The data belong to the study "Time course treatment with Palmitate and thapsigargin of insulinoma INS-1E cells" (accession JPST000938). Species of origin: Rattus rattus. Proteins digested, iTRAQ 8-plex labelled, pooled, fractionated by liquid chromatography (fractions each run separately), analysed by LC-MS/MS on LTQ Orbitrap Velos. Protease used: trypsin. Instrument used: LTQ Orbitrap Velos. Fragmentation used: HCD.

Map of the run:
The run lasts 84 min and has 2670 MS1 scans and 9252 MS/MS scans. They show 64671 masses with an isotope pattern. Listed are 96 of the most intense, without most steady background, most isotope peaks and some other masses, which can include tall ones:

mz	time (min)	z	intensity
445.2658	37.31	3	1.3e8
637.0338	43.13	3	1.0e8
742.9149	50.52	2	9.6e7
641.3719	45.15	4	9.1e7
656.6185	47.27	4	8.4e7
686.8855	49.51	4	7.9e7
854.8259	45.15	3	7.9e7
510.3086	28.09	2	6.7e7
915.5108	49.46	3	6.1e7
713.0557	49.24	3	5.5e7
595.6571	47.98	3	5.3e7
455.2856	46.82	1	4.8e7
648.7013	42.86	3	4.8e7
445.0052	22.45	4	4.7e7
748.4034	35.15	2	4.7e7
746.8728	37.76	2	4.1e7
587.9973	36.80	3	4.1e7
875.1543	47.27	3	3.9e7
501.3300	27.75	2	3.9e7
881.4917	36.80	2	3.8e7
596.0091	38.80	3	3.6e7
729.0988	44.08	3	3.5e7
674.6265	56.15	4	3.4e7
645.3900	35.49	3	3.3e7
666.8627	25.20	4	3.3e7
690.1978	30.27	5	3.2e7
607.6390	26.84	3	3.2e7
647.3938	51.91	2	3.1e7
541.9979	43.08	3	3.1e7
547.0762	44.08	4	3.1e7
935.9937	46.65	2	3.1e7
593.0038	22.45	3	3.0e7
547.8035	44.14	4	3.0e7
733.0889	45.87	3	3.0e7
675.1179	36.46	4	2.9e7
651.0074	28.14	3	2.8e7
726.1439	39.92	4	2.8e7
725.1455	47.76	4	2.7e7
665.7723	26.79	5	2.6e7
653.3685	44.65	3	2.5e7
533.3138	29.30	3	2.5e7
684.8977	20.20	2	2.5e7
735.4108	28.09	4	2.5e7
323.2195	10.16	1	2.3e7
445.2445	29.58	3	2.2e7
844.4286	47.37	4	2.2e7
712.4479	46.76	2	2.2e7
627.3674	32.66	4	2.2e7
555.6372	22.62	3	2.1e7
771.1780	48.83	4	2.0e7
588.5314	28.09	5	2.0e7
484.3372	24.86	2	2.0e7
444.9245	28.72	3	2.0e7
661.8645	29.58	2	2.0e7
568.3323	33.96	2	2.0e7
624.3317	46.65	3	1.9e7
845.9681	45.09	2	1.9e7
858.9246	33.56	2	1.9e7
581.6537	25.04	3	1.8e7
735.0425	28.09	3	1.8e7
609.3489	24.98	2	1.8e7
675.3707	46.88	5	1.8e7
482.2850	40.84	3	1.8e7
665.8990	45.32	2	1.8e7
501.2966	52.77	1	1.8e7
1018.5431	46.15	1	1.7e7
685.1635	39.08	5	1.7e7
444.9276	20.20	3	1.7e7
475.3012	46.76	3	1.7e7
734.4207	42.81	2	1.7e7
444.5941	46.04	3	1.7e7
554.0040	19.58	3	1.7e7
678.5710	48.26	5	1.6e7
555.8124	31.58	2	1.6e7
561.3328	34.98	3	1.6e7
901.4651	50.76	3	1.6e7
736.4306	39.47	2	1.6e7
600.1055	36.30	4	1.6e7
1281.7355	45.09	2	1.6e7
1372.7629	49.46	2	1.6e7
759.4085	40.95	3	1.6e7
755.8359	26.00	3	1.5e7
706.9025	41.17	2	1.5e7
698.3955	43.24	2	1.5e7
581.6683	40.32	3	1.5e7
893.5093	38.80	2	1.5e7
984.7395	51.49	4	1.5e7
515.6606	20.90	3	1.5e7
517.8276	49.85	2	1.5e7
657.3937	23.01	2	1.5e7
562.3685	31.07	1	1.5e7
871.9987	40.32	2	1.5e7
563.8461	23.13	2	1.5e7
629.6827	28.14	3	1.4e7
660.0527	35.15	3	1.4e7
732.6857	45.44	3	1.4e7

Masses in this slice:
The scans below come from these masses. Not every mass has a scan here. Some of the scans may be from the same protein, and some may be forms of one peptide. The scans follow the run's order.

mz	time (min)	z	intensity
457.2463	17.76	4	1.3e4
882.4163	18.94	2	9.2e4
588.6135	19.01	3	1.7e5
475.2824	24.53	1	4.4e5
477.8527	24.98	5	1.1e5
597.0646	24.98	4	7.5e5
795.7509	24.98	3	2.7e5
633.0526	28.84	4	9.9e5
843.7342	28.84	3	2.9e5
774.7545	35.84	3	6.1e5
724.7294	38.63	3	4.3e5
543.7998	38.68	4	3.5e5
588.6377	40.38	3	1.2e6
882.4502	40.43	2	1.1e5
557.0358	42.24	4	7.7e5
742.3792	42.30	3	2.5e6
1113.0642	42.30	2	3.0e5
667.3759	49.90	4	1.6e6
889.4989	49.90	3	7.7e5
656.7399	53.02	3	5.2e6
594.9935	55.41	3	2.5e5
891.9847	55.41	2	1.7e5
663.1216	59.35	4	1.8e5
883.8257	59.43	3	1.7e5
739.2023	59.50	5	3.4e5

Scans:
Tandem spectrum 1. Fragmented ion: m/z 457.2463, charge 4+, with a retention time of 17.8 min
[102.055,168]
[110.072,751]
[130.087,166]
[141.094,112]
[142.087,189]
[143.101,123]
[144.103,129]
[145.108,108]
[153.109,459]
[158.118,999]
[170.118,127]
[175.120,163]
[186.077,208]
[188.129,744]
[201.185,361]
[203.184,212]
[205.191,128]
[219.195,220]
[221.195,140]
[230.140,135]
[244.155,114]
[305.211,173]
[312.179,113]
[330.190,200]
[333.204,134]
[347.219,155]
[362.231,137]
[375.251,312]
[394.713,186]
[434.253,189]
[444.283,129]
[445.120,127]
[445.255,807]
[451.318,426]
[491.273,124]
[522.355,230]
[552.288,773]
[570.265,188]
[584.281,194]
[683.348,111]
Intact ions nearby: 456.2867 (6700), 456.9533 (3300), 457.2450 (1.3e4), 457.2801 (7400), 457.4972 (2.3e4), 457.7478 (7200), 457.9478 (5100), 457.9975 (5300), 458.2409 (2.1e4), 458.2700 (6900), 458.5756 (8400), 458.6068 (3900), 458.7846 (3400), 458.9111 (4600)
First choice: (itraq8)-RM(ox)DEISDHAK(itraq8) [favoured, 75%]; else something unlisted [outside chance, 25%]
Annotation:
102.06  imm. E
110.07  imm. H
305.21  cleaved tag
451.32  y1
522.36  y2
552.29  y7++
584.28  b7++
683.35  y9++

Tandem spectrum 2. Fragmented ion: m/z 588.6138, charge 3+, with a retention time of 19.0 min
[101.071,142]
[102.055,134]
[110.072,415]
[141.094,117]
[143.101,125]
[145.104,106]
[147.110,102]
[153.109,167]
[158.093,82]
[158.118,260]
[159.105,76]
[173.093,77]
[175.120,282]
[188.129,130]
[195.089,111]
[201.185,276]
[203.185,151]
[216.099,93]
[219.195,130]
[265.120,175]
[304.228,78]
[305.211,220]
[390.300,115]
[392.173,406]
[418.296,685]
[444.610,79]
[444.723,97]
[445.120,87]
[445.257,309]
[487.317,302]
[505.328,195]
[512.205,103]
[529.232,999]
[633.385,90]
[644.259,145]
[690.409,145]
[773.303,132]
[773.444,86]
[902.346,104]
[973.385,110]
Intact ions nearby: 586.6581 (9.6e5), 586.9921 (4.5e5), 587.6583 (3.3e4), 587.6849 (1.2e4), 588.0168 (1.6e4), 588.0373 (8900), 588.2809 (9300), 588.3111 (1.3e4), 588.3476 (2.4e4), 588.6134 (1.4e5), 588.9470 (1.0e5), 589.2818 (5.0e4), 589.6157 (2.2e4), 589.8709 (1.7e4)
First choice: (itraq8)-LSQGTAEEDHGC(cam)R [secure, 99%]
Annotation:
101.07  imm. Q
102.06  imm. E
110.07  imm. H
158.09  y1-NH3
173.09  internal TA
175.12  y1
195.09  internal HG
216.10  internal SQ
265.12  y4++
305.21  cleaved tag
390.30  a1
392.17  y3
418.30  b1
487.32  b2-H2O
505.33  b2
512.21  y4-NH3
529.23  y4
633.39  b3
644.26  y5
690.41  b4
773.30  y6
773.44  b5-H2O
902.35  y7
973.39  y8

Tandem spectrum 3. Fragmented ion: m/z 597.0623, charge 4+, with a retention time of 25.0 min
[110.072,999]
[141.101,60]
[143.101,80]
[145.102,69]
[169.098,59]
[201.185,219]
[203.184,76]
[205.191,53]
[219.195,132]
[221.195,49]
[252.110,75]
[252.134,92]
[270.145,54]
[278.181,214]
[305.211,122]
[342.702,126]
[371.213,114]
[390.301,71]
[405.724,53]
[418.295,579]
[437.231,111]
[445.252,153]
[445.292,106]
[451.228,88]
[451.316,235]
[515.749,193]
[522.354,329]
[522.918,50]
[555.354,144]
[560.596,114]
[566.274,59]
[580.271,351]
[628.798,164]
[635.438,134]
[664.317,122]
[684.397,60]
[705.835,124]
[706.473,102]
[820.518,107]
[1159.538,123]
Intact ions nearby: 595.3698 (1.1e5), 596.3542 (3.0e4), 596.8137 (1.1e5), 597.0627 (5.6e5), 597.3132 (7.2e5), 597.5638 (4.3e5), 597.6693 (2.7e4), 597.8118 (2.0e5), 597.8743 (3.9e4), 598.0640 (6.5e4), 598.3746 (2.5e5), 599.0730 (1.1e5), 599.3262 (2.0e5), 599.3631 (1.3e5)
First choice: (itraq8)-IHEGC(cam)EEPATHNALAK(itraq8) [secure, 99%]
Annotation:
110.07  imm. H
141.10  internal PA-CO
169.10  internal PA
252.11  internal HN
252.13  internal PAT-H2O
270.15  internal PAT
278.18  b2++
305.21  cleaved tag
342.70  b3++
371.21  b4++
390.30  a1
418.30  b1
451.23  b5++
451.32  y1
515.75  b6++
522.35  y2
555.35  b2
560.60  b12+++
580.27  b7++
628.80  b8++
635.44  y3
664.32  b9++
684.40  b3
705.84  b10-H2O++
706.47  y4
820.52  y5
1159.54  b7

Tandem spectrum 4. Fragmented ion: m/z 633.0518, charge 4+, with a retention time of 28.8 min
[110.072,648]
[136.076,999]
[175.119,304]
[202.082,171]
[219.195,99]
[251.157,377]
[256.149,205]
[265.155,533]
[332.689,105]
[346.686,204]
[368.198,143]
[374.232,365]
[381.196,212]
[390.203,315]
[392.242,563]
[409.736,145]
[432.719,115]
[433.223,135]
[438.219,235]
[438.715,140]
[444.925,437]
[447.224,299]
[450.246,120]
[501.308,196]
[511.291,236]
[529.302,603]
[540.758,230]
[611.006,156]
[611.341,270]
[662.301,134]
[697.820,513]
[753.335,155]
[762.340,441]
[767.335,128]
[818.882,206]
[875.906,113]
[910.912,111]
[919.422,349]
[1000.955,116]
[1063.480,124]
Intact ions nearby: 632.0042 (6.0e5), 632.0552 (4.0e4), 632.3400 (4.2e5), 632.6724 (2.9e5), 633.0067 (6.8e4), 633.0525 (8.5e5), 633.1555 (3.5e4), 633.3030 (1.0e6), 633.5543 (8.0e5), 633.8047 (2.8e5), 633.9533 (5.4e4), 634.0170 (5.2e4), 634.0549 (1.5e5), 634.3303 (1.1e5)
First choice: (itraq8)-SHYSNIEANESEEERQFR [secure, 99%]
Annotation:
110.07  imm. H
136.08  imm. Y
175.12  y1
202.08  internal SN
256.15  b2-H2O++
265.16  b2++
346.69  b3++
368.20  y5++
381.20  b4-H2O++
390.20  b4++
392.24  b1
432.72  y6++
433.22  y3-NH3
438.22  b5-H2O++
438.72  b5-NH3++
447.22  b5++
450.25  y3
501.31  a2
511.29  b2-H2O
529.30  b2
540.76  y8++
662.30  y10++
697.82  y11++
753.34  y12-H2O++
762.34  y12++
818.88  y13++
875.91  y14++
910.91  y15-NH3++
919.42  y15++
1000.96  y16++
1063.48  y8-NH3

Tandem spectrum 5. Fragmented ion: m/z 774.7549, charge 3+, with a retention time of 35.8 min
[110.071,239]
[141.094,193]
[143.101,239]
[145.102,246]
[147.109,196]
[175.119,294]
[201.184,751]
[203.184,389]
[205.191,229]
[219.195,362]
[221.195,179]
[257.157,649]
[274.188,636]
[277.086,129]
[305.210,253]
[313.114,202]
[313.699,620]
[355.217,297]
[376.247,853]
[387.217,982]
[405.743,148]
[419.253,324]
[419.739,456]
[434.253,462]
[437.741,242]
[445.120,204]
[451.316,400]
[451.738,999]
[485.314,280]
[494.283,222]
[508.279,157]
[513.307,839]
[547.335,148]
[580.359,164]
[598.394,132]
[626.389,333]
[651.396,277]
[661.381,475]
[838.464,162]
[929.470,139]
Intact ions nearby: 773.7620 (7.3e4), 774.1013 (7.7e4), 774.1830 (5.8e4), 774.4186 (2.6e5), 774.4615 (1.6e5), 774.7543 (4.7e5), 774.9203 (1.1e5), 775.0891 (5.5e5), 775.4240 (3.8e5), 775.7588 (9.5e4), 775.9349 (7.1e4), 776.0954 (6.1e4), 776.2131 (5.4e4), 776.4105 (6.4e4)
First choice: (itraq8)-AHLM(ox)EIQVN(deam)GGTVAEK(itraq8) [probable, 85%]; else something unlisted [outside chance, 15%]
Annotation:
110.07  imm. H
257.16  b2++
277.09  internal M(ox)E
305.21  cleaved tag
313.70  b3++
376.25  b1
387.22  b4++
451.32  y1
451.74  b5++
485.31  a2
508.28  b6++
513.31  b2
580.36  y2
598.39  a3
626.39  b3
651.40  y3
838.46  b5-CH4SO

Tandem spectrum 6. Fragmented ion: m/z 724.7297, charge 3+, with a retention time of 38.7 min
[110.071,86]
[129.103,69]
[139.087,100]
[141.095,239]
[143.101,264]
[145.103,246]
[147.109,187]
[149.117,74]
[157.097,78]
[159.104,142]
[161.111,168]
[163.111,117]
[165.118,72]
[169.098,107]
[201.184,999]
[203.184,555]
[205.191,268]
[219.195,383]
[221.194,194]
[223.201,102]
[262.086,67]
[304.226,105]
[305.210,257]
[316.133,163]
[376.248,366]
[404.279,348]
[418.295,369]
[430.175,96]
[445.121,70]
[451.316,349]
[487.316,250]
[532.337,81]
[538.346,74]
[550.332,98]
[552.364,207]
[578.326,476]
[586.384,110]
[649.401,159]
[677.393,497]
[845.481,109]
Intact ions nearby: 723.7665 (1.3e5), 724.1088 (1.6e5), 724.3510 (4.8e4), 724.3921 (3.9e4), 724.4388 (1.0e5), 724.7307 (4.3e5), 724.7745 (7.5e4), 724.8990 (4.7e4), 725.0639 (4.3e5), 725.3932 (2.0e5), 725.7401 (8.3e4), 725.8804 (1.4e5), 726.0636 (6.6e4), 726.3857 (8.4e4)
First choice: (itraq8)-LC(cam)VPAM(ox)NVNDSVTK(itraq8) [probable, 90%]
Annotation:
305.21  cleaved tag
316.13  internal PAM(ox)
418.30  b1
430.18  internal PAM(ox)N
451.32  y1
550.33  a2
552.36  y2
578.33  b2
649.40  a3
677.39  b3
845.48  b5

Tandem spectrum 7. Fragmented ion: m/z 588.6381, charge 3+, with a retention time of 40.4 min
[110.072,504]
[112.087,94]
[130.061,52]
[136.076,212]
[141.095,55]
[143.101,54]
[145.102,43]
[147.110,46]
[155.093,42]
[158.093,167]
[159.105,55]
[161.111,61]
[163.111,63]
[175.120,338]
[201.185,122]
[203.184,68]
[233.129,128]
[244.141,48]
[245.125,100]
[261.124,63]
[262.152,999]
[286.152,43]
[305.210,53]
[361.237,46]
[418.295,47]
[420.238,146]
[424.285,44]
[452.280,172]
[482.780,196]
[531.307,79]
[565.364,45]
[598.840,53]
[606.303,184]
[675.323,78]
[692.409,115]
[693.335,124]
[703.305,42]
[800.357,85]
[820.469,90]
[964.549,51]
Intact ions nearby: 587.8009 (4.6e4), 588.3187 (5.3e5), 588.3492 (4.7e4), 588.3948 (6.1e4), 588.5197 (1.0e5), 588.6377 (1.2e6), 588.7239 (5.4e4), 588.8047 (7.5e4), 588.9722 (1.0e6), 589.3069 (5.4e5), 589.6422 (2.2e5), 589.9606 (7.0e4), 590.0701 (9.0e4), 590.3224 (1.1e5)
First choice: (itraq8)-FLRENPYYDSR [secure, 99%]
Annotation:
112.09  imm. R-NH3
136.08  imm. Y
158.09  y1-NH3
175.12  y1
233.13  internal PY-CO
244.14  y2-H2O
245.13  y2-NH3
261.12  internal PY
262.15  y2
286.15  internal RE
305.21  cleaved tag
361.24  b3++
424.29  a1
452.28  b1
482.78  b5++
531.31  b6++
565.36  b2
703.31  y5
800.36  y6
964.55  b5

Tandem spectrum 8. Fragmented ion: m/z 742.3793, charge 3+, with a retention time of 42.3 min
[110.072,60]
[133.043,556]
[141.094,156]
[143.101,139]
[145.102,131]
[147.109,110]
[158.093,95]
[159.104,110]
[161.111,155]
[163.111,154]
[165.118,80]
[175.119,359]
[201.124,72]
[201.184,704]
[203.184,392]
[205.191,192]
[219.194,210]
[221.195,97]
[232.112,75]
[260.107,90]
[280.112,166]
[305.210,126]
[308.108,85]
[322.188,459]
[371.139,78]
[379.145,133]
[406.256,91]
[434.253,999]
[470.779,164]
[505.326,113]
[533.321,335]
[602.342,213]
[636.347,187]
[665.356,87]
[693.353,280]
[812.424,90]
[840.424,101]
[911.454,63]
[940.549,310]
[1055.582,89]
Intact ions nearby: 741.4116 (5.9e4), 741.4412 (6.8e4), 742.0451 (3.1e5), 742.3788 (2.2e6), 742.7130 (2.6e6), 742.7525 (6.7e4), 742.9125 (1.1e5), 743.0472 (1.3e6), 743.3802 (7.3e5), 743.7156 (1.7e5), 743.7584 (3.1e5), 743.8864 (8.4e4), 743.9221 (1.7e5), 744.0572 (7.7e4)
First choice: (itraq8)-EVC(cam)FAC(cam)VDGK(itraq8)EFR [secure, 99%]
Annotation:
133.04  imm. C(cam)
158.09  y1-NH3
175.12  y1
232.11  internal VC(cam)-CO
260.11  internal VC(cam)
280.11  internal C(cam)F-CO
305.21  cleaved tag
308.11  internal C(cam)F
322.19  y2
379.15  internal C(cam)FA
406.26  a1
434.25  b1
470.78  y5++
505.33  a2
533.32  b2
665.36  a3
693.35  b3
812.42  a4
840.42  b4
911.45  b5
940.55  y5
1055.58  y6

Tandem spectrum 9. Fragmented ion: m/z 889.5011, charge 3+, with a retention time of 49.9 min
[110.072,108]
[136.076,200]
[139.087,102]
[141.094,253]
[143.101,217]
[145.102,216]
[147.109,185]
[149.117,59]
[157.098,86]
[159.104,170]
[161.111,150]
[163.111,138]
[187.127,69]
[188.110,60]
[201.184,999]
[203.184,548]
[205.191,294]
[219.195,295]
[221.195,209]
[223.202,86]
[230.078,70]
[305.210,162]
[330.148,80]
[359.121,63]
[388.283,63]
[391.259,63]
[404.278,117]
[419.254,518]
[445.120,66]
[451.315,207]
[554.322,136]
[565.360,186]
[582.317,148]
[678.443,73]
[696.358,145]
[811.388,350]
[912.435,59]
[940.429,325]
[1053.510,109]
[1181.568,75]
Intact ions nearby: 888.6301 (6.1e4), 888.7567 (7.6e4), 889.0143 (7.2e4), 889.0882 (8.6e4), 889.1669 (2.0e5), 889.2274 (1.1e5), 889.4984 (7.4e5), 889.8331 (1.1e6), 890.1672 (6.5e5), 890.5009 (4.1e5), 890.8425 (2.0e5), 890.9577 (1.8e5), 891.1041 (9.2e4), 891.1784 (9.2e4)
First choice: (itraq8)-NYNDELQFLDK(itraq8)INK(itraq8) [secure, 99%]
Annotation:
136.08  imm. Y
305.21  cleaved tag
359.12  internal NDE
391.26  a1
419.25  b1
451.32  y1
554.32  a2
565.36  y2
582.32  b2
678.44  y3
696.36  b3
811.39  b4
912.44  a5
940.43  b5
1053.51  b6
1181.57  b7

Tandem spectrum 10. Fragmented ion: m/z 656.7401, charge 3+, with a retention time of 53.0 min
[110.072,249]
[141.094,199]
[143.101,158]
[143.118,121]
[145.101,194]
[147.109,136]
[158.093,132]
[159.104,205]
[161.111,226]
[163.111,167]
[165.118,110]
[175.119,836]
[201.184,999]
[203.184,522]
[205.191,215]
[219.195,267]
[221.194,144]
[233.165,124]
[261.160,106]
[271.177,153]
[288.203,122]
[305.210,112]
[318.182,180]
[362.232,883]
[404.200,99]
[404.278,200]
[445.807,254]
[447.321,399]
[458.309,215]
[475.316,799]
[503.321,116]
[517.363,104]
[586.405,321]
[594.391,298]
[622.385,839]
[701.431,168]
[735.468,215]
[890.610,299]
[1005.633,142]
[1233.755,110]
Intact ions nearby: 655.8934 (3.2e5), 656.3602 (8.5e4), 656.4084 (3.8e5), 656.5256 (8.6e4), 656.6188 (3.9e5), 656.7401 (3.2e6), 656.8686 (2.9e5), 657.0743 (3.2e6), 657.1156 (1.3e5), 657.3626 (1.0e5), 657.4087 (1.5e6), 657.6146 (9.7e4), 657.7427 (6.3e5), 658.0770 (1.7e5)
First choice: (itraq8)-GLFIIDDK(itraq8)GILR [favoured, 65%]; else (itraq8)-GLFLIDDK(itraq8)GILR [outside chance, 30%]
I/L variants: identical fragment masses.
Annotation under the best match:
158.09  y1-NH3
175.12  y1
233.17  internal LF-CO
261.16  internal LF
271.18  y2-NH3
288.20  y2
305.21  cleaved tag
362.23  b1
445.81  y5++
447.32  a2
458.31  y4
475.32  b2
503.32  y6++
594.39  a3
622.39  b3
735.47  b4
890.61  y5
1005.63  y6
1233.76  y8

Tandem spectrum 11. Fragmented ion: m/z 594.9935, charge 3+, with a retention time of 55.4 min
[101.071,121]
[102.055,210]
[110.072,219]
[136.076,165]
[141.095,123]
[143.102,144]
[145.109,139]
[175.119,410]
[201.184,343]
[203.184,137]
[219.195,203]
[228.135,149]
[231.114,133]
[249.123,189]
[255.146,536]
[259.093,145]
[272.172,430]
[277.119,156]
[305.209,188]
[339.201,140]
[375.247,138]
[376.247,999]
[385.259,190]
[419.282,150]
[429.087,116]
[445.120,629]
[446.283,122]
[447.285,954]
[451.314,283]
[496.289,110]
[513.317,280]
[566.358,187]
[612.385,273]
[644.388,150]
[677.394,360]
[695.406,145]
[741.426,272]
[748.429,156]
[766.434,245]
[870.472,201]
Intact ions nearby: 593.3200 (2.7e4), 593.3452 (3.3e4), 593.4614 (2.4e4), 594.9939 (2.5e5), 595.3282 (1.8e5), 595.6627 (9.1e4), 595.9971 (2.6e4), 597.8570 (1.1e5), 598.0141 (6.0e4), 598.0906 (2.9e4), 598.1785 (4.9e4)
First choice: (itraq8)-AAFTAFEEVQLPR [secure, 99%]
Annotation:
101.07  imm. Q
102.06  imm. E
175.12  y1
228.14  internal VQ
231.11  internal FT-H2O
249.12  internal FT
255.15  y2-NH3
259.09  internal EE
272.17  y2
277.12  internal FE
305.21  cleaved tag
339.20  internal QLP
376.25  b1
385.26  y3
447.29  b2
496.29  y4-NH3
513.32  y4
566.36  a3
612.39  y5
677.39  b4-H2O
695.41  b4
741.43  y6
748.43  b5-H2O
766.43  b5
870.47  y7

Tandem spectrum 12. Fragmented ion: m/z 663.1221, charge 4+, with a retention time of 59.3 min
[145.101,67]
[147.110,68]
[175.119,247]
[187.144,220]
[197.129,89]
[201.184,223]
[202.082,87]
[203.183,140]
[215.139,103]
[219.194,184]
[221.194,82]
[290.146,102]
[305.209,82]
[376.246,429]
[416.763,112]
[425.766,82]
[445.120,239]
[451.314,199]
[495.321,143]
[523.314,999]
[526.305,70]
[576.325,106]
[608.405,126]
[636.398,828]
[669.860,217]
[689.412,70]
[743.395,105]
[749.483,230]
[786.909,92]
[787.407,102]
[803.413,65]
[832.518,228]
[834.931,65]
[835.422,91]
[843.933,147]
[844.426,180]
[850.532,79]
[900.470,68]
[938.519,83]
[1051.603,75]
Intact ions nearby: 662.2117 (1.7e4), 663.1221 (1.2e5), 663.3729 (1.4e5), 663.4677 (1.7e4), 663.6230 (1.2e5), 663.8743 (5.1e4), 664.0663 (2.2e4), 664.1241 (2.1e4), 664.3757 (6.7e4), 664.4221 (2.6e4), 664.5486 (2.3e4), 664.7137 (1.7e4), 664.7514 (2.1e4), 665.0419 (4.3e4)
First choice: (itraq8)-AFIITINSFGTELSK(itraq8)EDR [secure, 99%]
Annotation:
175.12  y1
187.14  internal IT-CO
197.13  internal IT-H2O
202.08  internal NS
215.14  internal IT
290.15  y2
305.21  cleaved tag
376.25  b1
495.32  a2
523.31  b2
526.31  y6++
608.41  a3
636.40  b3
669.86  y9++
743.40  y10++
749.48  b4
786.91  y11++
787.41  y11++ 13C
832.52  b5-H2O
834.93  y12-H2O++
835.42  y12-NH3++
843.93  y12++
844.43  y12++ 13C
850.53  b5
900.47  y13++
938.52  y5
1051.60  y6

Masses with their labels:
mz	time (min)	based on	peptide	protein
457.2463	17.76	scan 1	(itraq8)-RM(ox)DEISDHAK(itraq8) (uncertain)	Eif5, if the peptide is right
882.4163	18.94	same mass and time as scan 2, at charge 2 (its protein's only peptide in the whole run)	(itraq8)-LSQGTAEEDHGC(cam)R	Mrc2 (rests on one peptide)
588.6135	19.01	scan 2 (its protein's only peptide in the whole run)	(itraq8)-LSQGTAEEDHGC(cam)R	Mrc2 (rests on one peptide)
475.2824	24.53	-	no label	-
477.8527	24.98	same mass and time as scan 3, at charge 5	(itraq8)-IHEGC(cam)EEPATHNALAK(itraq8)	Cltc
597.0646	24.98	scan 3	(itraq8)-IHEGC(cam)EEPATHNALAK(itraq8)	Cltc
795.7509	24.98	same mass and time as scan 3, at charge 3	(itraq8)-IHEGC(cam)EEPATHNALAK(itraq8)	Cltc
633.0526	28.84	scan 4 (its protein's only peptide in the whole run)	(itraq8)-SHYSNIEANESEEERQFR	Capns1 (rests on one peptide)
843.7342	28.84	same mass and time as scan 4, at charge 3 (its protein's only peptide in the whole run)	(itraq8)-SHYSNIEANESEEERQFR	Capns1 (rests on one peptide)
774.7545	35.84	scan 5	(itraq8)-AHLM(ox)EIQVN(deam)GGTVAEK(itraq8)	Rpl3
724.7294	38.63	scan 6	(itraq8)-LC(cam)VPAM(ox)NVNDSVTK(itraq8)	Ahcyl2
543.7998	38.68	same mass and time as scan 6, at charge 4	(itraq8)-LC(cam)VPAM(ox)NVNDSVTK(itraq8)	Ahcyl2
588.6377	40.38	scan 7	(itraq8)-FLRENPYYDSR	Cltc
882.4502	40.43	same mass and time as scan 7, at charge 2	(itraq8)-FLRENPYYDSR	Cltc
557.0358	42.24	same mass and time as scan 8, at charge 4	(itraq8)-EVC(cam)FAC(cam)VDGK(itraq8)EFR	Cltc
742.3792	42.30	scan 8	(itraq8)-EVC(cam)FAC(cam)VDGK(itraq8)EFR	Cltc
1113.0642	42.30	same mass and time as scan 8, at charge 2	(itraq8)-EVC(cam)FAC(cam)VDGK(itraq8)EFR	Cltc
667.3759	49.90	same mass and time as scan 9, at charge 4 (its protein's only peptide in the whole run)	(itraq8)-NYNDELQFLDK(itraq8)INK(itraq8)	Rtcb (rests on one peptide)
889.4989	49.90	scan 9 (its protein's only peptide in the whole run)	(itraq8)-NYNDELQFLDK(itraq8)INK(itraq8)	Rtcb (rests on one peptide)
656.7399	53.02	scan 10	(itraq8)-GLFIIDDK(itraq8)GILR (I or L uncertain)	Prdx1
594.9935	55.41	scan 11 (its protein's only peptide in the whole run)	(itraq8)-AAFTAFEEVQLPR	Ccdc124 (rests on one peptide)
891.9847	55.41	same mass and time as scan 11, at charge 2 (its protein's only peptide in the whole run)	(itraq8)-AAFTAFEEVQLPR	Ccdc124 (rests on one peptide)
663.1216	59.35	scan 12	(itraq8)-AFIITINSFGTELSK(itraq8)EDR	Atp6v0d1
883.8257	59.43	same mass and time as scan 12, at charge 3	(itraq8)-AFIITINSFGTELSK(itraq8)EDR	Atp6v0d1
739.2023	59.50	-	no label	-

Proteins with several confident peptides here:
- Scans 3, 7 and 8: 3 peptides of Clathrin heavy chain 1 (Cltc, P11442, Rattus norvegicus). These scans cover residues 866-881, 893-903 and 1255-1267 of its 1675 residues.